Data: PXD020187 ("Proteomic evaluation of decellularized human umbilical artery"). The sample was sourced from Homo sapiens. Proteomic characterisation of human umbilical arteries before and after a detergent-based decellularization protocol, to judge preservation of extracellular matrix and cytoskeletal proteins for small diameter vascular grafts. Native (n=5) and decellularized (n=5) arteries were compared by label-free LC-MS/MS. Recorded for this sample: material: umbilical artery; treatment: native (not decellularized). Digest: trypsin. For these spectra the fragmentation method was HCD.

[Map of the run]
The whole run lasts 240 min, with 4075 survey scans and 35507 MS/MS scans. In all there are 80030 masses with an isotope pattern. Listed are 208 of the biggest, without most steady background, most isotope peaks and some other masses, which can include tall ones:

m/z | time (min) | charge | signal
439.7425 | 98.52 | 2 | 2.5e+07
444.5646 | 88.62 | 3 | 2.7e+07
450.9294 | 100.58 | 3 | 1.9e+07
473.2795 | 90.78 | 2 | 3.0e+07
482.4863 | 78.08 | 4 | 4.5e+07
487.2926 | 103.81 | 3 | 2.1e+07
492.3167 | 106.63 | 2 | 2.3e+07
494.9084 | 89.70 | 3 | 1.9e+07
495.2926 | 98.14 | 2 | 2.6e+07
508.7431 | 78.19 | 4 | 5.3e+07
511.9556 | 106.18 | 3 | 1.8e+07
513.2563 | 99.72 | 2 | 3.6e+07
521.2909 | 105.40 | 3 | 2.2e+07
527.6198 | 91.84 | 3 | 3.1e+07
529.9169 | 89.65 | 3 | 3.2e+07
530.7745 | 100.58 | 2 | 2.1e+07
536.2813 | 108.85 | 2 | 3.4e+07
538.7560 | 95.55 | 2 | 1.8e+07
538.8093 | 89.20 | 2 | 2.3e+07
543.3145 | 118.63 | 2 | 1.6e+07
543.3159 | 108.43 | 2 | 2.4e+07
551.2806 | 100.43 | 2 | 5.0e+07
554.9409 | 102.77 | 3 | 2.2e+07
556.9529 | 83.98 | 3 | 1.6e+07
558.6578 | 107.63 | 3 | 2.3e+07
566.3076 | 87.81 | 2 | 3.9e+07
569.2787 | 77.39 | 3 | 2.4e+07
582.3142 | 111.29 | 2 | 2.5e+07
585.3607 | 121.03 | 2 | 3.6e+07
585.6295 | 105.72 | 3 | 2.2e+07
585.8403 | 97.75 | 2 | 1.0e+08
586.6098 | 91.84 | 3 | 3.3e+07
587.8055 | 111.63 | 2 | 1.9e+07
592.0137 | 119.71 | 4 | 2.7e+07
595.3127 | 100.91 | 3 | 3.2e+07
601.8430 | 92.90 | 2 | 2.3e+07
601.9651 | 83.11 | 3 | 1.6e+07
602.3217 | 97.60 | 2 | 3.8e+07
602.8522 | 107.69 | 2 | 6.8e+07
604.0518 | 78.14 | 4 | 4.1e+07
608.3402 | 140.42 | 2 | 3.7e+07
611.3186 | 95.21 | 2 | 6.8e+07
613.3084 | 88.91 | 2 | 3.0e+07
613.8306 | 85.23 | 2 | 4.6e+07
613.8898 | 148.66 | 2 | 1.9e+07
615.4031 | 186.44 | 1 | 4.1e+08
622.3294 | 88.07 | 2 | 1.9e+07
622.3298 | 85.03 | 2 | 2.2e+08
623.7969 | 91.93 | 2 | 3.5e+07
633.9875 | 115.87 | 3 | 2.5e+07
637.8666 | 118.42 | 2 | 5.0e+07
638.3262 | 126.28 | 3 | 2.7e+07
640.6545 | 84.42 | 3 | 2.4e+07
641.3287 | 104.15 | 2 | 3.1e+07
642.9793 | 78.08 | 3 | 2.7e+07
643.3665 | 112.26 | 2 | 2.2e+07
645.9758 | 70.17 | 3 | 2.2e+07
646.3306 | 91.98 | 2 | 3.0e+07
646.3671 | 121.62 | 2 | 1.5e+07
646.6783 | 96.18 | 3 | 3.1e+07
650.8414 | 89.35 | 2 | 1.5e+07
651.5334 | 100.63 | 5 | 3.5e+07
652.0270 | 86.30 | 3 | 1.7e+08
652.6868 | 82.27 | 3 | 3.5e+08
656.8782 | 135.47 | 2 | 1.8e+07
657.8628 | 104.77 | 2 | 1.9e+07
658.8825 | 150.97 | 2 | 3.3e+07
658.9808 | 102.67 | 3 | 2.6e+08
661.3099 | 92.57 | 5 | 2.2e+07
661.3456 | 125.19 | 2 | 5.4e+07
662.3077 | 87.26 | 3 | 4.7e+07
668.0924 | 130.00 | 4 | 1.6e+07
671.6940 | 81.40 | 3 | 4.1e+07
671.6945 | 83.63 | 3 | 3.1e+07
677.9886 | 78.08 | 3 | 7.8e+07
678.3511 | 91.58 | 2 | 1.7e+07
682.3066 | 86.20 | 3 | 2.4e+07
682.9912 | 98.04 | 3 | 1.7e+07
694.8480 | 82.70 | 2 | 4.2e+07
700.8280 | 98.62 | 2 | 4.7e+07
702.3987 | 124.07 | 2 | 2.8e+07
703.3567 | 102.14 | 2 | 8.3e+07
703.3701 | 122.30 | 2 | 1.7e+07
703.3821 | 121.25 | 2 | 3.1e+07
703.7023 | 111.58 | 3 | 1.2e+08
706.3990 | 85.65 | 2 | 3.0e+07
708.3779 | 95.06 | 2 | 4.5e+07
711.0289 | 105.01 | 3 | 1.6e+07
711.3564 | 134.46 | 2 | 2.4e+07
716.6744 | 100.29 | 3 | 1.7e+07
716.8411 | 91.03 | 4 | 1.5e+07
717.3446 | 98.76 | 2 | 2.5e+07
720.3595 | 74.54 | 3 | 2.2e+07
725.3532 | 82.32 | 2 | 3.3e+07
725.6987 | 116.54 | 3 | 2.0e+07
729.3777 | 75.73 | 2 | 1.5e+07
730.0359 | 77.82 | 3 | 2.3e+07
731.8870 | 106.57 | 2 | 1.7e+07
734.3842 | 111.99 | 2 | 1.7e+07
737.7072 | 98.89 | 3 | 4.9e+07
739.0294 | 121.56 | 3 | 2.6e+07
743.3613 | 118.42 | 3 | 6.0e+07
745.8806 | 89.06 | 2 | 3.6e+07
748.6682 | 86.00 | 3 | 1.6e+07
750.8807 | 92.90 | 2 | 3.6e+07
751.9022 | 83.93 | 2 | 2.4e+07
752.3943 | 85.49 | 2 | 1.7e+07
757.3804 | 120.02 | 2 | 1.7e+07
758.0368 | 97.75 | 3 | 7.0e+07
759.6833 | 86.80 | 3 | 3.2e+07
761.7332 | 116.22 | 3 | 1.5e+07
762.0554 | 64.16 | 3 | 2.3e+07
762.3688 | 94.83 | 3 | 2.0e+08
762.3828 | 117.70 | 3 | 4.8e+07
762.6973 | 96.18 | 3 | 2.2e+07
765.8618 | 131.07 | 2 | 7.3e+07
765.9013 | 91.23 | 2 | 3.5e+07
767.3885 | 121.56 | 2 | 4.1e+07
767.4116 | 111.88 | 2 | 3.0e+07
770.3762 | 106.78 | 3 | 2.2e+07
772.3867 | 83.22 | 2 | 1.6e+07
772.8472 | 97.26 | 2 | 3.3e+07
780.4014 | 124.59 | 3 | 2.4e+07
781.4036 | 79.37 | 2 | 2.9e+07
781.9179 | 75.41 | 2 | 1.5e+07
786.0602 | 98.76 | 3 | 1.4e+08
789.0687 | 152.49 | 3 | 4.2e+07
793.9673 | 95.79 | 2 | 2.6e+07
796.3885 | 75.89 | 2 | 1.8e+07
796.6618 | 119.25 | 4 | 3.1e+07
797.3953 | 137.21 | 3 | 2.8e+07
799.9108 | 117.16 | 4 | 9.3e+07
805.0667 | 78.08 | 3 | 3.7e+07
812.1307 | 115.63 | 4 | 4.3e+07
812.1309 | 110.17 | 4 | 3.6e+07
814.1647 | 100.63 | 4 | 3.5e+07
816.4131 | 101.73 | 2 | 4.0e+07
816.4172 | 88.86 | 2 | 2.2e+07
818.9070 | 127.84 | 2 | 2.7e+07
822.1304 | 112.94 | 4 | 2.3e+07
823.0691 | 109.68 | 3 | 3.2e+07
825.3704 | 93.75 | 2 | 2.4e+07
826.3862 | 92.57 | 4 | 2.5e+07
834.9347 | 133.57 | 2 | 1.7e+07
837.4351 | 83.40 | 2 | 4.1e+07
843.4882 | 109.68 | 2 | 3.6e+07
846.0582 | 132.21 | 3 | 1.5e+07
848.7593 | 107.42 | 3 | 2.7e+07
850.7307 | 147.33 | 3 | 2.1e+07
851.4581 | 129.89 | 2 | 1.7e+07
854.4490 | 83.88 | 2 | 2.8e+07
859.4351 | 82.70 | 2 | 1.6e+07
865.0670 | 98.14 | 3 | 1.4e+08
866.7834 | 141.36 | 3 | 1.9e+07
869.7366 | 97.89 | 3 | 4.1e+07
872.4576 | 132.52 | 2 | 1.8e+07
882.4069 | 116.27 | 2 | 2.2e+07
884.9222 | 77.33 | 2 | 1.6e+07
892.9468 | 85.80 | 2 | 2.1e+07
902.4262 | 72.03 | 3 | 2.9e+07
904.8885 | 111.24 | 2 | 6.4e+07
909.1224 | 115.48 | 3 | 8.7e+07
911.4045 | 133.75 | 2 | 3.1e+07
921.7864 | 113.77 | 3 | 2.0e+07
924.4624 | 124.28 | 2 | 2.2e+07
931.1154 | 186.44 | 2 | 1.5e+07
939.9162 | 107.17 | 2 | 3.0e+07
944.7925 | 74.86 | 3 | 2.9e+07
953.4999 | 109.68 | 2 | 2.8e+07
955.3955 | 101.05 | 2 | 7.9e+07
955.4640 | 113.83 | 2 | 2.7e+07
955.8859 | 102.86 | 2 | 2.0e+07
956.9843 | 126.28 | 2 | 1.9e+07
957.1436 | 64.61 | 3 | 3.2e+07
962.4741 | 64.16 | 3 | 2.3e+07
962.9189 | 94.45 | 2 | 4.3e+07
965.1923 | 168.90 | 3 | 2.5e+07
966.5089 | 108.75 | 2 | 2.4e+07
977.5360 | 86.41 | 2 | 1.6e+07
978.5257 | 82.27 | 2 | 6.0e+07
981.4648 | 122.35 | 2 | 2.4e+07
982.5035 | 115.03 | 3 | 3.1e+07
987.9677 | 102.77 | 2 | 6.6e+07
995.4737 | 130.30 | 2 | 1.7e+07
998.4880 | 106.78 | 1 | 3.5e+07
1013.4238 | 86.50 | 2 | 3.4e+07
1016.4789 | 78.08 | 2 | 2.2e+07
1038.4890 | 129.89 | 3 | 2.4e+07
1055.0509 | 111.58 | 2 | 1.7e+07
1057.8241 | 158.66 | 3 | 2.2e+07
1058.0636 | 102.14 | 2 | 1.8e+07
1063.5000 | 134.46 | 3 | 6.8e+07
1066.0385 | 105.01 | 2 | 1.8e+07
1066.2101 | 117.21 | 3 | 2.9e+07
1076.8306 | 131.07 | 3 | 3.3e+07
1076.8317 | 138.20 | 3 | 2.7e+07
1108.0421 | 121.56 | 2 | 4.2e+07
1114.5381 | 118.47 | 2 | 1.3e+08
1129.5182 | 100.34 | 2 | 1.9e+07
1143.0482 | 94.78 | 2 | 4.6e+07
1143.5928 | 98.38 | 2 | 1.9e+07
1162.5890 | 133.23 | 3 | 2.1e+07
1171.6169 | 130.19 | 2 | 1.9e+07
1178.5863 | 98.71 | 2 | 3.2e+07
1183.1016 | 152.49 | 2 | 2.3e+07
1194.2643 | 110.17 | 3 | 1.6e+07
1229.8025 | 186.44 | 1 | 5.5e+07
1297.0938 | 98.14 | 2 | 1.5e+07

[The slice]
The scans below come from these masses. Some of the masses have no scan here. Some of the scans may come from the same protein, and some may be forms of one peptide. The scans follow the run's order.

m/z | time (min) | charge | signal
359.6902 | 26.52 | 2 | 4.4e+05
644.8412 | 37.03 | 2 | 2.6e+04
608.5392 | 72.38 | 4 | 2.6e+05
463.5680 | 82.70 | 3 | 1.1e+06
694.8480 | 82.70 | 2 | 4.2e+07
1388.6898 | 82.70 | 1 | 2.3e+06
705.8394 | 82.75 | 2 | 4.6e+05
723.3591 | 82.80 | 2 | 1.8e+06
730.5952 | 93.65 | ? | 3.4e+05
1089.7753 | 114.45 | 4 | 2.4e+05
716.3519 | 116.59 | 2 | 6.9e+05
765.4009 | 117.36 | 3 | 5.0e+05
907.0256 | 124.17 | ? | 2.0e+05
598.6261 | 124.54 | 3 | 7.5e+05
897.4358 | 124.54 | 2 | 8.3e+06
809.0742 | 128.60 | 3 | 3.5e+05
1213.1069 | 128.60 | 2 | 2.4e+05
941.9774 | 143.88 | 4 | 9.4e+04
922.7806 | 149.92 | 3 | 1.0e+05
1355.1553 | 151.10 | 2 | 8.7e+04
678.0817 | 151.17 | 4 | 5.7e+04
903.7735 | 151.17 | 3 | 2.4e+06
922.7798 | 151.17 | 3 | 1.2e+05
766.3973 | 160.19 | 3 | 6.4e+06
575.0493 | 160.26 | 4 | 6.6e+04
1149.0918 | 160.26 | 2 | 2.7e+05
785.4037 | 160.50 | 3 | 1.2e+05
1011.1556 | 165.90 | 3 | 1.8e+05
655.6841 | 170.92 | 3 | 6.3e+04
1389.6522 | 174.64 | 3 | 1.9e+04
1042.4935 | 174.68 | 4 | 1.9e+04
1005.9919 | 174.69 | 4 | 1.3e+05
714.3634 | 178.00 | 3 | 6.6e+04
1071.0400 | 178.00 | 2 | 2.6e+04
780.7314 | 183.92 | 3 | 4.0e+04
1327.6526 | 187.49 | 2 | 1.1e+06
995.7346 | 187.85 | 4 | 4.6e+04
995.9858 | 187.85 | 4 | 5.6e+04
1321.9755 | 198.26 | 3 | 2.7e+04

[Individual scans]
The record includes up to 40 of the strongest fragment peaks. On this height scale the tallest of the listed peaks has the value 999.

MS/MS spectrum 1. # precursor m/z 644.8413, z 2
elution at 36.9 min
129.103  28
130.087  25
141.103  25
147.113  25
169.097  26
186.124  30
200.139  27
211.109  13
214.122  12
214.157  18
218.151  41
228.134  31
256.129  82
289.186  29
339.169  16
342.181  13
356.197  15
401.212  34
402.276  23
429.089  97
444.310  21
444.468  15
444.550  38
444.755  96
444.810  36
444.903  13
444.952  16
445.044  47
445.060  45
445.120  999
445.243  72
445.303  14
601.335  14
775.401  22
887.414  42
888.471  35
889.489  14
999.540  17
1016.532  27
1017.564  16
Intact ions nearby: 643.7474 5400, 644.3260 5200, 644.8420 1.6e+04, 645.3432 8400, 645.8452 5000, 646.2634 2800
Likeliest peptide: SK[Carbamidomethyl]QLEEDIAAK, weak or [Carbamidomethyl]-SKQLEEDIAAK, very weak
Source protein: Isoform 6 of Tropomyosin alpha-1 chain (TPM1, P09493-6), if the peptide is right
Peak assignments for the first candidate: 129.103 = y1-18, 130.087 = y1-17, 147.113 = y1, 200.139 = y2-18, 218.151 = y2, 256.129 = b2-17, 289.186 = y3, 401.212 = b3, 402.276 = y4, 601.335 = y10(2+), 887.414 = b7, 888.471 = y8, 1016.532 = y9

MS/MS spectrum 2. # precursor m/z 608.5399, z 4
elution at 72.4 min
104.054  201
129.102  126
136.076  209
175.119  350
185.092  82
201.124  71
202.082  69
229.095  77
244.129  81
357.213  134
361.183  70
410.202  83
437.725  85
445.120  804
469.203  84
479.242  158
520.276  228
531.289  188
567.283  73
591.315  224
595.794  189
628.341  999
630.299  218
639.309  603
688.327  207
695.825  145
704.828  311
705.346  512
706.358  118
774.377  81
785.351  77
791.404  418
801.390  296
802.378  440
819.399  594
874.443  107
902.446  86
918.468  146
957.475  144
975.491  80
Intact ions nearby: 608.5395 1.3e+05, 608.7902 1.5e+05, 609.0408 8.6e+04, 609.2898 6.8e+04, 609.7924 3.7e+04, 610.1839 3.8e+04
Likeliest peptide: no confident match

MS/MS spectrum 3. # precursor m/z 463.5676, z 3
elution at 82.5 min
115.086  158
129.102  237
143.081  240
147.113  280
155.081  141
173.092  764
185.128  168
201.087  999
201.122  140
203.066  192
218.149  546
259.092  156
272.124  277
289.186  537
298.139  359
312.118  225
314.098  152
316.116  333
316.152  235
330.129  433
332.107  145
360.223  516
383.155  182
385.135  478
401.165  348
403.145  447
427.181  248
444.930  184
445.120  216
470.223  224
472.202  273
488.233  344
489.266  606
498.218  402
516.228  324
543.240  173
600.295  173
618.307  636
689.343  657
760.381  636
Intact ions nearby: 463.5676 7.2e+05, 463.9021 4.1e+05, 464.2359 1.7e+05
Likeliest peptide: AEDSLLAAEEAAAK, very strong
Source protein: Isoform 6 of Tropomyosin alpha-1 chain (TPM1, P09493-6)
Peak assignments: 115.086 = AA-28 internal, 129.102 = y1-18, 143.081 = AA internal, 147.113 = y1, 173.092 = a2, 185.128 = LA internal, 201.087 = b2, 201.122 = y2-17, 203.066 = DS internal, 218.149 = y2, 259.092 = EE internal, 272.124 = AAE internal, 289.186 = y3, 298.139 = DSL-18 internal, 312.118 = AEE-18 internal, 314.098 = EDS-18 internal, 316.116 = b3, 316.152 = DSL internal, 330.129 = AEE internal, 332.107 = EDS internal, 360.223 = y4, 385.135 = b4-18, 401.165 = AAEE internal, 403.145 = b4, 488.233 = a5, 489.266 = y5, 498.218 = b5-18, 516.228 = b5, 600.295 = y6-18, 618.307 = y6, 689.343 = y7, 760.381 = y8

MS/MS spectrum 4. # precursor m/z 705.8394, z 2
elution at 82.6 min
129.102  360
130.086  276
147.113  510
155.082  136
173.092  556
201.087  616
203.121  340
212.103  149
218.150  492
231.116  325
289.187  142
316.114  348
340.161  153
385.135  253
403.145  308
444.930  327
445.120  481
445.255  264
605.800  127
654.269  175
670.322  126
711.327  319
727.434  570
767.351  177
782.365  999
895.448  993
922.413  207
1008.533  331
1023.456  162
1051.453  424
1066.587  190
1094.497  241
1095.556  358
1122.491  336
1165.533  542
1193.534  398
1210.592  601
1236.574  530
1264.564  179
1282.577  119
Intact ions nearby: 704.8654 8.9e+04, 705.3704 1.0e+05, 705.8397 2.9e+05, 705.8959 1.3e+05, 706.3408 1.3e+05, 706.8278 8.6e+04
Compared with scan 3, the neutral mass is about 21.98 Da heavier. Recurring here: that scan's b2, b3, b4, y1, y2 and y3. Moved by the same mass: scan 3's y7 to 711.327, y8 to 782.365.
Likeliest peptide: AEDSLLAAEEAAAK plus a sodium ion in place of a proton (+21.982 Da), site not determined, strong
Source protein: Isoform 6 of Tropomyosin alpha-1 chain (TPM1, P09493-6)
Peak assignments: 129.102 = y1-18, 130.086 = y1-17, 147.113 = y1, 173.092 = a2, 201.087 = b2, 218.150 = y2, 289.187 = y3, 316.114 = b3, 385.135 = b4-18, 403.145 = b4, 605.800 = y12(2+), 670.322 = y13(2+), 711.327 = y7, 782.365 = y8, 895.448 = y9, 922.413 = b9, 1008.533 = y10, 1023.456 = a10, 1051.453 = b10, 1094.497 = a11, 1095.556 = y11, 1122.491 = b11, 1165.533 = a12, 1193.534 = b12, 1210.592 = y12, 1236.574 = a13, 1264.564 = b13

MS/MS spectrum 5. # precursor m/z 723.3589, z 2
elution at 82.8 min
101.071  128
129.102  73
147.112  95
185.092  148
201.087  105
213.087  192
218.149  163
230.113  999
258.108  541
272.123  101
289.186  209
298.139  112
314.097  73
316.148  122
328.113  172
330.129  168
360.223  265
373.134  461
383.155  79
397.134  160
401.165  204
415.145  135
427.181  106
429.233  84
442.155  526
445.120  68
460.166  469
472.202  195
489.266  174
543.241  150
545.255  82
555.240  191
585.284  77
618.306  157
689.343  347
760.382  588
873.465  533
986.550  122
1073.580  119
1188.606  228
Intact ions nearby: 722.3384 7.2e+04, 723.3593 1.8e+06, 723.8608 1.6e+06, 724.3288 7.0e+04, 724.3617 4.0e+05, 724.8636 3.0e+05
Against scan 3, this peptide measures about 57.02 Da heavier. Shared peaks include that scan's y1, y2, y3, y4, y5, y6, y7 and y8. Shifted by that mass: scan 3's b2 to 258.108, b3 to 373.134, b4 to 460.166.
Likeliest peptide: [Carbamidomethyl]-AEDSLLAAEEAAAK, moderate
Source protein: Isoform 6 of Tropomyosin alpha-1 chain (TPM1, P09493-6), if the peptide is right
Peak assignments: 101.071 = a1, 129.102 = y1-18, 147.112 = y1, 201.087 = AE internal, 218.149 = y2, 230.113 = a2, 258.108 = b2, 272.123 = AAE internal, 289.186 = y3, 298.139 = DSL-18 internal, 316.148 = DSL internal, 330.129 = AEE internal, 360.223 = y4, 373.134 = b3, 401.165 = AAEE internal, 429.233 = DSLL internal, 442.155 = b4-18, 460.166 = b4, 489.266 = y5, 555.240 = b5-18, 618.306 = y6, 689.343 = y7, 760.382 = y8, 873.465 = y9, 986.550 = y10, 1073.580 = y11, 1188.606 = y12

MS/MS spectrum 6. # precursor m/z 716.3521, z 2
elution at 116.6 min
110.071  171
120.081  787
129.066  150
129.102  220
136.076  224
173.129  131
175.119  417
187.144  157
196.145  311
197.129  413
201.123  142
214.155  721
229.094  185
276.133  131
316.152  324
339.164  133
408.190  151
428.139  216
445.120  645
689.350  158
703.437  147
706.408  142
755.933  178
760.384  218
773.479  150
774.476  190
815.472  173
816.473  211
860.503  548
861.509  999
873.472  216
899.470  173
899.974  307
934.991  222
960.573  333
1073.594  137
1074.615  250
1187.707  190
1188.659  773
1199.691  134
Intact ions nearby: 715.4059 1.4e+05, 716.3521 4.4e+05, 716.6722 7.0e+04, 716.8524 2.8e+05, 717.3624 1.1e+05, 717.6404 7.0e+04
Likeliest peptide: [Carbamyl]-AEDSLLAAEEAAAK, very weak
Source protein: Isoform 6 of Tropomyosin alpha-1 chain (TPM1, P09493-6), if the peptide is right
Peak assignments: 129.102 = y1-18, 201.123 = y2-17, 428.139 = b4-18, 689.350 = y7, 760.384 = y8, 873.472 = y9, 1073.594 = y11

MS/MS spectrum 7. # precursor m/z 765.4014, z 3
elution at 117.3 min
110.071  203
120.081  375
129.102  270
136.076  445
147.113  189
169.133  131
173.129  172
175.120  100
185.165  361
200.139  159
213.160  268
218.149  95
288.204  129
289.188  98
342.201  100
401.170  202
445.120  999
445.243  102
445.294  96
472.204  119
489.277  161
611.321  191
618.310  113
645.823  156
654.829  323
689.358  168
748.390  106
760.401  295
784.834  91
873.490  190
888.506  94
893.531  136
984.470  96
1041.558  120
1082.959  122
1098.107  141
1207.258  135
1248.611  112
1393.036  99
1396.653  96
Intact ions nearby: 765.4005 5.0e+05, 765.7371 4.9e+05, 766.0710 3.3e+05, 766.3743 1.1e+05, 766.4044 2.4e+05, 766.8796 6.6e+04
Likeliest peptide: VLEELHK[Carbamidomethyl]AEDSLLAAEEAAAK, very weak or VLEELH[Carbamidomethyl]KAEDSLLAAEEAAAK, very weak
Source protein: Isoform 6 of Tropomyosin alpha-1 chain (TPM1, P09493-6), if the peptide is right
Peak assignments for the first candidate: 110.071 = imm. H, 129.102 = y1-18, 147.113 = y1, 185.165 = a2, 200.139 = y2-18, 213.160 = b2, 218.149 = y2, 289.188 = y3, 342.201 = b3, 401.170 = AAEE internal, 445.243 = b7-17(2+), 489.277 = b8(2+), 611.321 = b10(2+), 618.310 = y6, 645.823 = b11-18(2+), 654.829 = b11(2+), 689.358 = y7, 888.506 = b7-18

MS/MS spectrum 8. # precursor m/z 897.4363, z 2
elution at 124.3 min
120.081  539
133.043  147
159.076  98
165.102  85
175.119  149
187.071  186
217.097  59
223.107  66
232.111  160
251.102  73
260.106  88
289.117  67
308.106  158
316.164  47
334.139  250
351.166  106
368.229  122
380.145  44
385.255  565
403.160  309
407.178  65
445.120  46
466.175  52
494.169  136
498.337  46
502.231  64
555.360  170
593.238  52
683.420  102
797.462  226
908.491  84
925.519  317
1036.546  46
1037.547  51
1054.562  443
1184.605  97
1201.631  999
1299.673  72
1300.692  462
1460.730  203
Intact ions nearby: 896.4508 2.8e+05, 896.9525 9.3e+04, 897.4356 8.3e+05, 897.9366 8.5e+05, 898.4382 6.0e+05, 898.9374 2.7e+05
Likeliest peptide: DAFC[Carbamidomethyl]VFEQNQGLPLR, very strong
Source protein: Amine oxidase [copper-containing] 3 (AOC3, Q16853)
Peak assignments: 120.081 = imm. F, 133.043 = imm. C(cam), 159.076 = a2, 175.119 = y1, 187.071 = b2, 232.111 = C[Carbamidomethyl]V-28 internal, 260.106 = C[Carbamidomethyl]V internal, 308.106 = FC[Carbamidomethyl] internal, 334.139 = b3, 368.229 = y3-17, 385.255 = y3, 466.175 = a4, 494.169 = b4, 498.337 = y4, 555.360 = y5, 593.238 = b5, 683.420 = y6, 797.462 = y7, 908.491 = y8-17, 925.519 = y8, 1036.546 = y9-18, 1037.547 = y9-18 iso1, 1054.562 = y9, 1184.605 = y10-17, 1201.631 = y10, 1300.692 = y11, 1460.730 = y12

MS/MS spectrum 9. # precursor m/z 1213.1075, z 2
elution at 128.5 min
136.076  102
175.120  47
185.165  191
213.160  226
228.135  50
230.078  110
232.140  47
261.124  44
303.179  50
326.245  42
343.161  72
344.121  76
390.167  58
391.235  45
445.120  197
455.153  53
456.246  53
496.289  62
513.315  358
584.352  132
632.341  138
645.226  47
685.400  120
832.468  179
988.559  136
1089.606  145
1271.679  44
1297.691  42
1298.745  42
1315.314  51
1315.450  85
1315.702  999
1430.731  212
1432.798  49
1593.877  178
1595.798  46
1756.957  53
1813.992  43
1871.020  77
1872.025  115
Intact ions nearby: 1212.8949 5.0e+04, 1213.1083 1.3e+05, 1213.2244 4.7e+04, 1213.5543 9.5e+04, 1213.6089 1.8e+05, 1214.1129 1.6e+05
Likeliest peptide: VLLNDGGYYDPETGVFTAPLAGR, very strong
Source protein: EMILIN-1 (EMILIN1, Q9Y6C2)
Peak assignments: 136.076 = imm. Y, 175.120 = y1, 185.165 = a2, 213.160 = b2, 228.135 = LN internal, 230.078 = ND internal, 232.140 = y2, 303.179 = y3, 326.245 = b3, 343.161 = LND internal, 344.121 = NDGG internal, 456.246 = LLND internal, 496.289 = y5-17, 513.315 = y5, 584.352 = y6, 685.400 = y7, 832.468 = y8, 988.559 = y10, 1089.606 = y11, 1297.691 = y13-18, 1315.702 = y13, 1430.731 = y14

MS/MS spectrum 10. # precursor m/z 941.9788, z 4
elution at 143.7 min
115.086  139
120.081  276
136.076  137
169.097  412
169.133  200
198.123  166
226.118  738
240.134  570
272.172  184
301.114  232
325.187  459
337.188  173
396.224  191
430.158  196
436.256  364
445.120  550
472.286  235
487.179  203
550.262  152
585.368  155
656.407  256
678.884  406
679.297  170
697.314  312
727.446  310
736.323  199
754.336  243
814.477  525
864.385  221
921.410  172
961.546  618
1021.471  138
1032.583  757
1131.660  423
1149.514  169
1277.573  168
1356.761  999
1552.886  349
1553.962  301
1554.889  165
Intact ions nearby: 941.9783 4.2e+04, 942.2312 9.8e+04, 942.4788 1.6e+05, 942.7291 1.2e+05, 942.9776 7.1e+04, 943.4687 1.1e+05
Likeliest peptide: DGQEGPIGPP[Oxidation]GPQGEQGVEGAPAAPVPQVAFSAALSLPR, very weak
Source protein: EMILIN-1 (EMILIN1, Q9Y6C2), if the peptide is right
Peak assignments: 120.081 = imm. F, 169.097 = AP internal, 198.123 = PQ-28 internal, 226.118 = PQ internal, 240.134 = APA internal, 272.172 = y2, 301.114 = b3, 325.187 = VPQ internal, 337.188 = PAAP internal, 396.224 = PQVA internal, 430.158 = b4, 436.256 = PAAPV internal, 472.286 = y4, 487.179 = b5, 550.262 = PP[Oxidation]GPQG internal, 585.368 = y5, 656.407 = y6, 678.884 = y13(2+), 679.297 = b7-18, 697.314 = b7, 727.446 = y7, 736.323 = b8-18, 754.336 = b8, 814.477 = y8, 961.546 = y9, 1032.583 = y10, 1131.660 = y11, 1356.761 = y13, 1552.886 = y15

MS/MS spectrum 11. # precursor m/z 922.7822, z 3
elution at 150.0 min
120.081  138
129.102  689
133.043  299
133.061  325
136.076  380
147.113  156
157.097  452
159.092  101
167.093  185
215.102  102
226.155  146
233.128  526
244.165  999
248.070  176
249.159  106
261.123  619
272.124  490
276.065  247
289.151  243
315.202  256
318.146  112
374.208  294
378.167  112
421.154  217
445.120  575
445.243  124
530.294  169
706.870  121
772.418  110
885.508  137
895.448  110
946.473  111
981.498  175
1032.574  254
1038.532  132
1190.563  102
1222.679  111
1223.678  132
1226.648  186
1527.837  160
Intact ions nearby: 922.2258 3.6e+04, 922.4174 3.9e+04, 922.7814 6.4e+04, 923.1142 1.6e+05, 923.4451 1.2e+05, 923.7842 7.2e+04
Likeliest peptide: GVDC[Carbamidomethyl]PYLATYVDWH[Carbamidomethyl]FLLESQAPK, strong
Source protein: Amine oxidase [copper-containing] 3 (AOC3, Q16853)
Peak assignments: 120.081 = imm. F, 129.102 = a2, 133.043 = imm. C(cam), 136.076 = imm. Y, 147.113 = y1, 157.097 = b2, 159.092 = imm. W, 215.102 = VD internal, 226.155 = y2-18, 233.128 = PY-28 internal, 244.165 = y2, 248.070 = DC[Carbamidomethyl]-28 internal, 261.123 = PY internal, 272.124 = b3, 276.065 = DC[Carbamidomethyl] internal, 315.202 = y3, 374.208 = PYL internal, 378.167 = YVD internal, 421.154 = C[Carbamidomethyl]PY internal, 445.243 = PYLA internal, 530.294 = y5, 706.870 = y11(2+), 772.418 = y7, 885.508 = y8, 895.448 = y14(2+), 981.498 = y16(2+), 1032.574 = y9, 1226.648 = y10

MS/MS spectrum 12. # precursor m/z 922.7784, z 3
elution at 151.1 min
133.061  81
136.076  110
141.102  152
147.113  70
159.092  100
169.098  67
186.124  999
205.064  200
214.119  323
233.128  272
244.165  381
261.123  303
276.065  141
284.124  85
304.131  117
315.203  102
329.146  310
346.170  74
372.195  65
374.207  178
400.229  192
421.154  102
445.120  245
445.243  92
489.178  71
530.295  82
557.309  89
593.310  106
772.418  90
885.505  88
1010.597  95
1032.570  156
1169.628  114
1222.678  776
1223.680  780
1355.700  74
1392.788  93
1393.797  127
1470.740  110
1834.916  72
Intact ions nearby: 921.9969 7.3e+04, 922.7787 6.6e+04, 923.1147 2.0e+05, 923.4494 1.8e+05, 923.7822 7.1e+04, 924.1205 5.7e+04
Same precursor as scan 11. A modification may sit on another residue here, which would move the fragments between the two sites. The peaks in common include that scan's y1, y2, y3, y5, y7, y8 and y9.
Likeliest peptide: [Carbamidomethyl]-GVDC[Carbamidomethyl]PYLATYVDWHFLLESQAPK, moderate
Source protein: Amine oxidase [copper-containing] 3 (AOC3, Q16853), if the peptide is right
Peak assignments: 136.076 = imm. Y, 141.102 = AP-28 internal, 147.113 = y1, 159.092 = imm. W, 169.098 = AP internal, 186.124 = a2, 214.119 = b2, 233.128 = PY-28 internal, 244.165 = y2, 261.123 = PY internal, 276.065 = DC[Carbamidomethyl] internal, 315.203 = y3, 329.146 = b3, 374.207 = PYL internal, 421.154 = C[Carbamidomethyl]PY internal, 445.243 = PYLA internal, 489.178 = b4, 530.295 = y5, 772.418 = y7, 885.505 = y8, 1032.570 = y9, 1169.628 = y10, 1355.700 = y11, 1470.740 = y12

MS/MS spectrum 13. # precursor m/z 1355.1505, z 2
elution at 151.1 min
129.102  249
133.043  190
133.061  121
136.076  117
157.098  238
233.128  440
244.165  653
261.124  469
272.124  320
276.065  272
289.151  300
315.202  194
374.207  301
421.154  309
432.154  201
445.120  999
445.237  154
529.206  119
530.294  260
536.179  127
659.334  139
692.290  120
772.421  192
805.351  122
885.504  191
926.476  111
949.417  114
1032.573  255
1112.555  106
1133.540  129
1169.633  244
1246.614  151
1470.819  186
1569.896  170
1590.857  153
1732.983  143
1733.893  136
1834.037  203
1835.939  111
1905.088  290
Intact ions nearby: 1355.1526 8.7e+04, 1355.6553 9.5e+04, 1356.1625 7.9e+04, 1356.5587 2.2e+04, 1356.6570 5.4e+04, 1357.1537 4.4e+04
Compared with scan 11, the neutral mass is about 57.04 Da lighter. The peaks in common include scan 11's b2, b3, y2, y3, y5, y7, y8 and y9. Shifted by that mass: that scan's y10 to 1169.633.
Likeliest peptide: GVDC[Carbamidomethyl]PYLATYVDWHFLLESQAPK, very strong
Source protein: Amine oxidase [copper-containing] 3 (AOC3, Q16853)
Peak assignments: 129.102 = a2, 133.043 = imm. C(cam), 136.076 = imm. Y, 157.098 = b2, 244.165 = y2, 272.124 = b3, 315.202 = y3, 374.207 = PYL internal, 421.154 = C[Carbamidomethyl]PY internal, 432.154 = b4, 529.206 = b5, 530.294 = y5, 536.179 = DC[Carbamidomethyl]PY internal, 659.334 = y6, 772.421 = y7, 805.351 = b7, 885.504 = y8, 1032.573 = y9, 1169.633 = y10

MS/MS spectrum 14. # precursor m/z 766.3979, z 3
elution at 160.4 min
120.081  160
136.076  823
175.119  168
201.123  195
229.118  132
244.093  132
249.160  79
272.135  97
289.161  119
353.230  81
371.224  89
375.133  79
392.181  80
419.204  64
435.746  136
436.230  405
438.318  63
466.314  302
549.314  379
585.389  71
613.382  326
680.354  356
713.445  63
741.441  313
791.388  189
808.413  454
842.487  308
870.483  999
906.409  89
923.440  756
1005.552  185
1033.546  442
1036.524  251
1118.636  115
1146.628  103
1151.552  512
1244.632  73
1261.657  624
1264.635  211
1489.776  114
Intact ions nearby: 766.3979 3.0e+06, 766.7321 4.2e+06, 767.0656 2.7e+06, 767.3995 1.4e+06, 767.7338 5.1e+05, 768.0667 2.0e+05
Likeliest peptide: RPVLFQEYLDIDQMIFNR, very strong
Source protein: Amine oxidase [copper-containing] 3 (AOC3, Q16853)
Peak assignments: 120.081 = imm. F, 136.076 = imm. Y, 175.119 = y1, 201.123 = LD-28 internal, 229.118 = LD internal, 244.093 = DQ internal, 272.135 = y2-17, 289.161 = y2, 353.230 = b3, 371.224 = b6(2+), 375.133 = DQM internal, 392.181 = YLD internal, 419.204 = y3-17, 435.746 = b7(2+), 436.230 = y3, 438.318 = a4, 466.314 = b4, 549.314 = y4, 585.389 = a5, 613.382 = b5, 680.354 = y5, 713.445 = a6, 741.441 = b6, 791.388 = y6-17, 808.413 = y6, 842.487 = a7, 870.483 = b7, 906.409 = y7-17, 923.440 = y7, 1005.552 = a8, 1033.546 = b8, 1036.524 = y8, 1118.636 = a9, 1146.628 = b9, 1151.552 = y9, 1244.632 = b10-17, 1261.657 = b10, 1264.635 = y10, 1489.776 = b12

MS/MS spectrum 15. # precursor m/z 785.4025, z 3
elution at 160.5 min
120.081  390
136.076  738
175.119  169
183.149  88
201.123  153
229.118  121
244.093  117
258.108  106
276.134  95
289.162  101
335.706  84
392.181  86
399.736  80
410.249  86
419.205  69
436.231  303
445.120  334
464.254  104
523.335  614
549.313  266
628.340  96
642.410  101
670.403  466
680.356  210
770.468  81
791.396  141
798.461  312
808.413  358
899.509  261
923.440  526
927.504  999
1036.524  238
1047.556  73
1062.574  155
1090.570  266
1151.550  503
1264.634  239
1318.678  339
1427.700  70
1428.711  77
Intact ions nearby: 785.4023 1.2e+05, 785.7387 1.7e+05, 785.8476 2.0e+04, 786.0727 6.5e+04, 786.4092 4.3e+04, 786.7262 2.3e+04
Compared with scan 14, this peptide measures about 57.01 Da heavier. Recurring here: that scan's y3, y4, y5, y6, y7, y8, y9 and y10. Moved by the same mass, divided by the ion's charge: that scan's b3 to 410.249, b4 to 523.335, b5 to 670.403, b6 to 798.461, b6(2+) to 399.736.
Likeliest peptide: [Carbamidomethyl]-RPVLFQEYLDIDQMIFNR, moderate
Source protein: Amine oxidase [copper-containing] 3 (AOC3, Q16853), if the peptide is right
Peak assignments: 120.081 = imm. F, 136.076 = imm. Y, 175.119 = y1, 201.123 = LD-28 internal, 229.118 = LD internal, 244.093 = DQ internal, 258.108 = QE internal, 276.134 = FQ internal, 289.162 = y2, 335.706 = b5(2+), 392.181 = YLD internal, 399.736 = b6(2+), 410.249 = b3, 419.205 = y3-17, 436.231 = y3, 464.254 = b7(2+), 523.335 = b4, 549.313 = y4, 642.410 = a5, 670.403 = b5, 680.356 = y5, 770.468 = a6, 798.461 = b6, 808.413 = y6, 899.509 = a7, 923.440 = y7, 927.504 = b7, 1036.524 = y8, 1062.574 = a8, 1090.570 = b8, 1151.550 = y9, 1264.634 = y10, 1318.678 = b10, 1427.700 = y11, 1428.711 = y11 iso1

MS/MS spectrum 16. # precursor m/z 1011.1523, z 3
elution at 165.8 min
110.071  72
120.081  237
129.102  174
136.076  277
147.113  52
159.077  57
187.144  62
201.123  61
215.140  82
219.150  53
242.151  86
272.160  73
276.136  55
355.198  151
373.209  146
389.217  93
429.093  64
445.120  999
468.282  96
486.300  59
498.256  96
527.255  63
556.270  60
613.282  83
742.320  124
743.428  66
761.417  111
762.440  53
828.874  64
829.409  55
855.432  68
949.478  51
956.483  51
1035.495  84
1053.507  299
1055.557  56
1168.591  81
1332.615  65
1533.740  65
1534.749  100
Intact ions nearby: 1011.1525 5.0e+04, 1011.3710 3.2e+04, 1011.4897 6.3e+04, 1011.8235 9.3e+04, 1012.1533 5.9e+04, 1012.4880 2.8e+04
Likeliest peptide: SALTIQFIQSYFVSDYDPTIEDSYTK, strong
Source protein: Ras-related protein R-Ras (RRAS, P10301)
Peak assignments: 120.081 = imm. F, 129.102 = y1-18, 136.076 = imm. Y, 147.113 = y1, 159.077 = b2, 187.144 = LT-28 internal, 215.140 = LT internal, 242.151 = IQ internal, 272.160 = b3, 276.136 = QF internal, 355.198 = b4-18, 373.209 = b4, 389.217 = IQF internal, 468.282 = b5-18, 486.300 = b5, 498.256 = y4, 527.255 = y9(2+), 613.282 = y5, 742.320 = y6, 761.417 = b7, 1035.495 = y9-18, 1053.507 = y9

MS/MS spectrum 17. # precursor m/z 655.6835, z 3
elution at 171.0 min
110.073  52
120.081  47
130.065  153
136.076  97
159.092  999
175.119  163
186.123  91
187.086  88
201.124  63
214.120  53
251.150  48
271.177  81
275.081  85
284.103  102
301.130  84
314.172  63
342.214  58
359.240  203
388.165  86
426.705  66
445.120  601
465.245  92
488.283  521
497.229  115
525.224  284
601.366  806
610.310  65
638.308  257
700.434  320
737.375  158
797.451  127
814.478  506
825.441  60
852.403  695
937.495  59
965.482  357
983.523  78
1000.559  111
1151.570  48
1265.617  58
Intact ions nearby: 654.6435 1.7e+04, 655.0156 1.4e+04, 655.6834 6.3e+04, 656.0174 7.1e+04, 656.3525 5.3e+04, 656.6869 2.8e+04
Likeliest peptide: C[Carbamidomethyl]NLHLVDIWNVIEALR, very strong
Source protein: Dystrobrevin alpha (DTNA, Q9Y4J8)
Peak assignments: 110.073 = imm. H, 159.092 = imm. W, 175.119 = y1, 186.123 = NV-28 internal, 214.120 = NV internal, 251.150 = LH internal, 271.177 = y2-17, 275.081 = b2, 301.130 = WN internal, 314.172 = IEA internal, 342.214 = y3-17, 359.240 = y3, 388.165 = b3, 426.705 = b7(2+), 465.245 = HLVD internal, 488.283 = y4, 497.229 = a4, 525.224 = b4, 601.366 = y5, 610.310 = a5, 638.308 = b5, 700.434 = y6, 737.375 = b6, 797.451 = y7-17, 814.478 = y7, 852.403 = b7, 937.495 = a8, 965.482 = b8, 983.523 = y8-17, 1000.559 = y8, 1151.570 = b9, 1265.617 = b10

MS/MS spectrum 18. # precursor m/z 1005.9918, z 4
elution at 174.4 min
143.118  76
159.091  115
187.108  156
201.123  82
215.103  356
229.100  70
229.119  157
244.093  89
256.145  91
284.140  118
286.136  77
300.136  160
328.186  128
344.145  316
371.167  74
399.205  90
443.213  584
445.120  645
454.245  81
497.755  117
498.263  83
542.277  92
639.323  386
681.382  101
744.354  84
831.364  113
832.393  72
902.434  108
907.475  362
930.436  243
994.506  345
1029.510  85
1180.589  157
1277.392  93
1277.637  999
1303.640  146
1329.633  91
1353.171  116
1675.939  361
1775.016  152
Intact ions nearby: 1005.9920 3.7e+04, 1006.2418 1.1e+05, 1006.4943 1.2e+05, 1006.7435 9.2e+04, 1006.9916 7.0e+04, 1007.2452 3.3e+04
Likeliest peptide: no peptide assigned

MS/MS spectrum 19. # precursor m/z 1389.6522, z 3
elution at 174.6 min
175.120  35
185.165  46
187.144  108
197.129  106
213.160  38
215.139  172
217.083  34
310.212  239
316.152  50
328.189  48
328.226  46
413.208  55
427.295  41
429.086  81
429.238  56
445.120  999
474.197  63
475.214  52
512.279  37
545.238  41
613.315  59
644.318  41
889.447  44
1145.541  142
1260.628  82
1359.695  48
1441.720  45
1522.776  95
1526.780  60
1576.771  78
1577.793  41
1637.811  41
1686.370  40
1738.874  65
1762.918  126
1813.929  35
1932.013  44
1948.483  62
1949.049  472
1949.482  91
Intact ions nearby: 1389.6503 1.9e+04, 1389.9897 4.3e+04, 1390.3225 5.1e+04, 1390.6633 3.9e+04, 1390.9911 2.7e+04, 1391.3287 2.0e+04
Likeliest peptide: LTIVDTPGFGDAVNNTEC[Carbamidomethyl]WKPITDYVDQQFEQYFR, weak
Source protein: Septin-5 (SEPTIN5, Q99719), if the peptide is right
Peak assignments: 175.120 = y1, 187.144 = a2, 197.129 = b2-18, 215.139 = b2, 310.212 = b3-18, 316.152 = VDT internal, 328.189 = IVD internal, 328.226 = b3, 413.208 = VDTP internal, 427.295 = b4, 429.238 = TIVD internal, 475.214 = C[Carbamidomethyl]WK internal, 545.238 = PGFGDA internal, 613.315 = y4, 1145.541 = y8

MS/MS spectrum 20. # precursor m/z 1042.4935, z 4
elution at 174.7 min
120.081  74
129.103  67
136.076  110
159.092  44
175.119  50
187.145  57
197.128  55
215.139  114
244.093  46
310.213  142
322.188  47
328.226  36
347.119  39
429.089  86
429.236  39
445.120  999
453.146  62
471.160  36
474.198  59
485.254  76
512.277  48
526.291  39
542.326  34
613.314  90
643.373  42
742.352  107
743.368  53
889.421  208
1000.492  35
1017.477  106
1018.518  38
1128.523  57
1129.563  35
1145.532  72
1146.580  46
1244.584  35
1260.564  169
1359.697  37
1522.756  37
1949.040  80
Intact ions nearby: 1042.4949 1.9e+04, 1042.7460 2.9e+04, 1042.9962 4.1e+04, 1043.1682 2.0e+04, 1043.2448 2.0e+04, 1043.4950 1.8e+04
Likeliest peptide: LTIVDTPGFGDAVNNTEC[Carbamidomethyl]WKPITDYVDQQFEQYFR, strong
Source protein: Septin-5 (SEPTIN5, Q99719)
Peak assignments: 120.081 = imm. F, 136.076 = imm. Y, 159.092 = imm. W, 175.119 = y1, 187.145 = a2, 197.128 = b2-18, 215.139 = b2, 244.093 = DQ internal, 310.213 = b3-18, 322.188 = y2, 328.226 = b3, 347.119 = C[Carbamidomethyl]W internal, 429.236 = TIVD internal, 474.198 = PGFGD internal, 485.254 = y3, 542.326 = b5, 613.314 = y4, 643.373 = b6, 742.352 = y5, 889.421 = y6, 1017.477 = y7, 1128.523 = y8-17, 1145.532 = y8, 1260.564 = y9

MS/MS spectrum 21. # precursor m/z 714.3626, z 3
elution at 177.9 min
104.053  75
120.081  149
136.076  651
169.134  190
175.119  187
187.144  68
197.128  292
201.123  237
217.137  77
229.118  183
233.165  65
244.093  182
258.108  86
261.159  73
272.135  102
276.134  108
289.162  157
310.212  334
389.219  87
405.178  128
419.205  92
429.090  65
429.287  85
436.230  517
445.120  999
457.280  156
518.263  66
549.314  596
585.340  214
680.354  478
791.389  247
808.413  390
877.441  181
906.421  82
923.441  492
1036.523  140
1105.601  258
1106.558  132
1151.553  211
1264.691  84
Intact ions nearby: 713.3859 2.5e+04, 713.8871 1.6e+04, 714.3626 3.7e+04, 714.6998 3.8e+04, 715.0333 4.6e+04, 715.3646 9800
Compared with scan 14, this peptide measures about 156.11 Da lighter. Shared peaks include scan 14's y2, y3, y4, y5, y6, y7, y8 and y9. Shifted by that mass: that scan's b3 to 197.128 (b2 here), b4 to 310.212 (b3 here), b5 to 457.280 (b4 here), b6 to 585.340 (b5 here), b8 to 877.441 (b7 here).
Likeliest peptide: PVLFQEYLDIDQMIFNR, very strong
Source protein: Amine oxidase [copper-containing] 3 (AOC3, Q16853)
Peak assignments: 104.053 = imm. M, 120.081 = imm. F, 136.076 = imm. Y, 169.134 = a2, 175.119 = y1, 197.128 = b2, 201.123 = LD-28 internal, 229.118 = LD internal, 233.165 = LF-28 internal, 244.093 = DQ internal, 258.108 = QE internal, 261.159 = LF internal, 272.135 = y2-17, 276.134 = FQ internal, 289.162 = y2, 310.212 = b3, 389.219 = LFQ internal, 405.178 = FQE internal, 419.205 = y3-17, 429.287 = a4, 436.230 = y3, 457.280 = b4, 518.263 = LFQE internal, 549.314 = y4, 585.340 = b5, 680.354 = y5, 791.389 = y6-17, 808.413 = y6, 877.441 = b7, 906.421 = y7-17, 923.441 = y7, 1036.523 = y8, 1151.553 = y9

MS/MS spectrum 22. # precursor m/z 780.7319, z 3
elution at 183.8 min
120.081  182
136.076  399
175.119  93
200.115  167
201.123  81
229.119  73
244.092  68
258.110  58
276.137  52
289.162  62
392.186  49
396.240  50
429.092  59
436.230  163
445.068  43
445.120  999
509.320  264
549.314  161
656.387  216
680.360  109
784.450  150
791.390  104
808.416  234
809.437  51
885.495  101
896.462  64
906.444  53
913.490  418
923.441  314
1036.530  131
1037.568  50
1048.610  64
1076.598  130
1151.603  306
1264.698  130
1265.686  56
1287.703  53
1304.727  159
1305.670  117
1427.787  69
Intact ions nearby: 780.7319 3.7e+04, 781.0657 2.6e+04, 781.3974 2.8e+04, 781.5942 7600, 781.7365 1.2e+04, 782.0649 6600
Compared with scan 14, this peptide measures about 43.00 Da heavier. Recurring here: scan 14's y1, y2, y3, y4, y5, y6, y7 and y8. Shifted by that mass: scan 14's b3 to 396.240, b4 to 509.320, b5 to 656.387, b6 to 784.450, b7 to 913.490.
Likeliest peptide: [Carbamyl]-RPVLFQEYLDIDQMIFNR, strong
Source protein: Amine oxidase [copper-containing] 3 (AOC3, Q16853)
Peak assignments: 120.081 = imm. F, 136.076 = imm. Y, 175.119 = y1, 200.115 = b1, 201.123 = LD-28 internal, 229.119 = LD internal, 244.092 = DQ internal, 258.110 = QE internal, 276.137 = FQ internal, 289.162 = y2, 396.240 = b3, 436.230 = y3, 509.320 = b4, 549.314 = y4, 656.387 = b5, 680.360 = y5, 784.450 = b6, 791.390 = y6-17, 808.416 = y6, 885.495 = a7, 896.462 = b7-17, 913.490 = b7, 923.441 = y7, 1036.530 = y8

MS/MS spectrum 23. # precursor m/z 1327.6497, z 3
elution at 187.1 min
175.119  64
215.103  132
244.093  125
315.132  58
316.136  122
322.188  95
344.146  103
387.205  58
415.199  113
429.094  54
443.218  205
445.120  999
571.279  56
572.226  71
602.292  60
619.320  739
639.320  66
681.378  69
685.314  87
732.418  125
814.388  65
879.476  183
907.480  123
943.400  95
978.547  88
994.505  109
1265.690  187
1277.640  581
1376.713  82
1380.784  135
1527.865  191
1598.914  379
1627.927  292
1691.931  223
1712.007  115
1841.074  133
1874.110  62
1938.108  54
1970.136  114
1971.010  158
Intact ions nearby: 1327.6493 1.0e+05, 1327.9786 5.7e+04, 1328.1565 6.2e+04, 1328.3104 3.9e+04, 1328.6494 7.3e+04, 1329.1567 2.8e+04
Likeliest peptide: VDLDVAGLENWVWAEDMVFVPM[Oxidation]AVPWSPEHQLQR picked at isotope +1, very weak or VDLDVAGLENWVWAEDM[Oxidation]VFVPMAVPWSPEHQLQR picked at isotope +1, very weak or VDLDVAGLENWVWAEDMVFVP[Oxidation]MAVPWSPEHQLQR picked at isotope +1, very weak
Source protein: Amine oxidase [copper-containing] 3 (AOC3, Q16853), if the peptide is right
Peak assignments for the first candidate: 175.119 = y1, 215.103 = b2, 316.136 = PM[Oxidation]A internal, 344.146 = DLD internal, 415.199 = VPM[Oxidation]A internal, 443.218 = b4, 639.320 = y10(2+), 681.378 = y5, 907.480 = y7, 994.505 = y8, 1277.640 = y10, 1376.713 = y11

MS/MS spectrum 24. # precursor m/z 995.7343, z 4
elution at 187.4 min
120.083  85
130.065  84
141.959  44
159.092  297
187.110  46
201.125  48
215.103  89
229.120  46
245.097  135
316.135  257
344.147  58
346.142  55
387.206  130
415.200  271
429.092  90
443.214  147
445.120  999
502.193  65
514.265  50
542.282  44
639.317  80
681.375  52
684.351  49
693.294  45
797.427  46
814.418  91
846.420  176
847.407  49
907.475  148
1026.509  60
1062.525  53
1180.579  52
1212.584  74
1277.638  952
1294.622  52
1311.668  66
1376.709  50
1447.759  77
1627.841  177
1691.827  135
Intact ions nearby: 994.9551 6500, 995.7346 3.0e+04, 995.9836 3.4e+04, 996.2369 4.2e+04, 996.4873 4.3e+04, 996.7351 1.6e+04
Likeliest peptide: VDLDVAGLENWVWAEDMVFVPM[Oxidation]AVPWSPEHQLQR, strong
Source protein: Amine oxidase [copper-containing] 3 (AOC3, Q16853)
Peak assignments: 120.083 = imm. F, 159.092 = imm. W, 187.110 = a2, 201.125 = DL-28 internal, 215.103 = b2, 229.120 = DL internal, 245.097 = PM[Oxidation] internal, 316.135 = PM[Oxidation]A internal, 344.147 = DLD internal, 346.142 = DMV internal, 415.200 = VPM[Oxidation]A internal, 443.214 = b4, 502.193 = WAED internal, 542.282 = b5, 639.317 = y10(2+), 681.375 = y5, 814.418 = y14-64(2+), 846.420 = y14(2+), 907.475 = y7, 1026.509 = b10, 1180.579 = y9, 1212.584 = b11, 1277.638 = y10, 1294.622 = b12-17, 1311.668 = b12, 1376.709 = y11, 1447.759 = y12, 1627.841 = y14-64, 1691.827 = y14

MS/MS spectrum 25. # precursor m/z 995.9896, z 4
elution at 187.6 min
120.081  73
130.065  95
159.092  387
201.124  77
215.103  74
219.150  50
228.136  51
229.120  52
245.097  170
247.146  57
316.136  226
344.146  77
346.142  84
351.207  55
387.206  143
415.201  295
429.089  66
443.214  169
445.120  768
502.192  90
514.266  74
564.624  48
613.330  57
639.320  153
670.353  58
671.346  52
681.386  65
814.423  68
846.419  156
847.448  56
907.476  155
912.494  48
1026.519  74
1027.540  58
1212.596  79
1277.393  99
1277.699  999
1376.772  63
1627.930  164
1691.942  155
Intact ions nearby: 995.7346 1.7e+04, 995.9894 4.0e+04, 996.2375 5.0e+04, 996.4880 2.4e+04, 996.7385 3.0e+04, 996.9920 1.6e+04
Likeliest peptide: VDLDVAGLENWVWAEDMVFVPM[Oxidation]AVPWSPEHQLQR picked at isotope +1, moderate or VDLDVAGLENWVWAEDMVFVP[Oxidation]MAVPWSPEHQLQR picked at isotope +1, very weak
Source protein: Amine oxidase [copper-containing] 3 (AOC3, Q16853)
Peak assignments for the first candidate: 120.081 = imm. F, 159.092 = imm. W, 215.103 = b2, 228.136 = VAG internal, 316.136 = PM[Oxidation]A internal, 344.146 = DLD internal, 346.142 = DMV internal, 415.201 = VPM[Oxidation]A internal, 443.214 = b4, 564.624 = y14(3+), 613.330 = b6, 639.320 = y10(2+), 670.353 = b7, 681.386 = y5, 814.423 = y14-64(2+), 846.419 = y14(2+), 907.476 = y7, 1026.519 = b10, 1212.596 = b11

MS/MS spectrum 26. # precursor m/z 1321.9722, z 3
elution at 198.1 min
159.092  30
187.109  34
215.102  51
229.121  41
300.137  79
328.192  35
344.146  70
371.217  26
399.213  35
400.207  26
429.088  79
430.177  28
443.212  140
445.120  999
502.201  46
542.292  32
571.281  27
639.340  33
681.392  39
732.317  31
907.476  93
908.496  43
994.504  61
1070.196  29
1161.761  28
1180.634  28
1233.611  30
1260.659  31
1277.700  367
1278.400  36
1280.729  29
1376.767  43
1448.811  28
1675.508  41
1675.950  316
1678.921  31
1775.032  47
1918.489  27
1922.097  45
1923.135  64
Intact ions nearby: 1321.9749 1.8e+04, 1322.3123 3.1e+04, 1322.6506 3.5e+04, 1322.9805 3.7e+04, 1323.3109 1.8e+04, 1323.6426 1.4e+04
Against scan 24, this peptide measures about 16.01 Da lighter. Recurring here: that scan's b2, b4, b5, y5 and y7.
Likeliest peptide: VDLDVAGLENWVWAEDMVFVPMAVPWSPEHQLQR, weak
Source protein: Amine oxidase [copper-containing] 3 (AOC3, Q16853), if the peptide is right
Peak assignments: 159.092 = imm. W, 187.109 = a2, 215.102 = b2, 328.192 = b3, 443.212 = b4, 542.292 = b5, 681.392 = y5, 907.476 = y7, 994.504 = y8

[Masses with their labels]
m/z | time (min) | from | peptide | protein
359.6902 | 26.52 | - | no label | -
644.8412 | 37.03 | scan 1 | SK[Carbamidomethyl]QLEEDIAAK (only a guess) | TPM1, if the peptide is right
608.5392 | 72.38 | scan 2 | no label | -
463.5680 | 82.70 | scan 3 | AEDSLLAAEEAAAK | TPM1
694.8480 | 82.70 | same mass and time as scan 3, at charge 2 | AEDSLLAAEEAAAK | TPM1
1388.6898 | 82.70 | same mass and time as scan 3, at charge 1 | AEDSLLAAEEAAAK | TPM1
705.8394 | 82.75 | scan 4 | AEDSLLAAEEAAAK, carrying a sodium ion in place of a proton (+21.982 Da) at an undetermined site | TPM1
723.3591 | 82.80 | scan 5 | [Carbamidomethyl]-AEDSLLAAEEAAAK (uncertain) | TPM1, if the peptide is right
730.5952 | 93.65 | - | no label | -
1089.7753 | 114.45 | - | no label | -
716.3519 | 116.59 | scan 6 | [Carbamyl]-AEDSLLAAEEAAAK (only a guess) | TPM1, if the peptide is right
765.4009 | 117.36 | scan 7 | VLEELHK[Carbamidomethyl]AEDSLLAAEEAAAK (only a guess) | TPM1, if the peptide is right
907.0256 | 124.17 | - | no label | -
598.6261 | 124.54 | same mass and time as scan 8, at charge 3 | DAFC[Carbamidomethyl]VFEQNQGLPLR | AOC3
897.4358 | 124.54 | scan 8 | DAFC[Carbamidomethyl]VFEQNQGLPLR | AOC3
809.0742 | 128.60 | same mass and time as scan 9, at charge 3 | VLLNDGGYYDPETGVFTAPLAGR | EMILIN1
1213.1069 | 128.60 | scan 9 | VLLNDGGYYDPETGVFTAPLAGR | EMILIN1
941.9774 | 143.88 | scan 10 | DGQEGPIGPP[Oxidation]GPQGEQGVEGAPAAPVPQVAFSAALSLPR (only a guess) | EMILIN1, if the peptide is right
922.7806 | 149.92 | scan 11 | GVDC[Carbamidomethyl]PYLATYVDWH[Carbamidomethyl]FLLESQAPK | AOC3
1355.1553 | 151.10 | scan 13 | GVDC[Carbamidomethyl]PYLATYVDWHFLLESQAPK | AOC3
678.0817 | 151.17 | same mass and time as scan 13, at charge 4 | GVDC[Carbamidomethyl]PYLATYVDWHFLLESQAPK | AOC3
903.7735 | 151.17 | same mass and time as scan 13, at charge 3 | GVDC[Carbamidomethyl]PYLATYVDWHFLLESQAPK | AOC3
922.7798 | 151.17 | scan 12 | [Carbamidomethyl]-GVDC[Carbamidomethyl]PYLATYVDWHFLLESQAPK (uncertain) | AOC3, if the peptide is right
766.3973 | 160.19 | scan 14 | RPVLFQEYLDIDQMIFNR | AOC3
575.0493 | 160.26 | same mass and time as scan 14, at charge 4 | RPVLFQEYLDIDQMIFNR | AOC3
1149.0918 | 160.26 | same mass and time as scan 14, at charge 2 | RPVLFQEYLDIDQMIFNR | AOC3
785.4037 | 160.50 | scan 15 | [Carbamidomethyl]-RPVLFQEYLDIDQMIFNR (uncertain) | AOC3, if the peptide is right
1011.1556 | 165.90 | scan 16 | SALTIQFIQSYFVSDYDPTIEDSYTK | RRAS
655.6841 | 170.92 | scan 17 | C[Carbamidomethyl]NLHLVDIWNVIEALR | DTNA
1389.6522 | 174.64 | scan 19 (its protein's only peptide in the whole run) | LTIVDTPGFGDAVNNTEC[Carbamidomethyl]WKPITDYVDQQFEQYFR (uncertain) | SEPTIN5, if the peptide is right (rests on one peptide)
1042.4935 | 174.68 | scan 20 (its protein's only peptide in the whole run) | LTIVDTPGFGDAVNNTEC[Carbamidomethyl]WKPITDYVDQQFEQYFR | SEPTIN5 (rests on one peptide)
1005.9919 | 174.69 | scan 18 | no label | -
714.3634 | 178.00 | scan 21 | PVLFQEYLDIDQMIFNR | AOC3
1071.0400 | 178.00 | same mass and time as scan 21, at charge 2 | PVLFQEYLDIDQMIFNR | AOC3
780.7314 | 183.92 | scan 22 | [Carbamyl]-RPVLFQEYLDIDQMIFNR | AOC3
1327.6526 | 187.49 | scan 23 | VDLDVAGLENWVWAEDMVFVPM[Oxidation]AVPWSPEHQLQR picked at isotope +1 (only a guess) | AOC3, if the peptide is right
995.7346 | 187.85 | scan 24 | VDLDVAGLENWVWAEDMVFVPM[Oxidation]AVPWSPEHQLQR | AOC3
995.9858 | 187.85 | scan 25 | VDLDVAGLENWVWAEDMVFVPM[Oxidation]AVPWSPEHQLQR picked at isotope +1 (site uncertain) | AOC3
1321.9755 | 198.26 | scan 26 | VDLDVAGLENWVWAEDMVFVPMAVPWSPEHQLQR (uncertain) | AOC3, if the peptide is right

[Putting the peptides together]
- Scans 8, 11, 13, 14, 21, 22, 24 and 25: 5 peptides of Amine oxidase [copper-containing] 3 (AOC3, Q16853). These scans cover residues 169-186, 401-423, 427-441 and 528-561 of its 763 residues. Scans 12, 15, 23 and 26 may belong here too.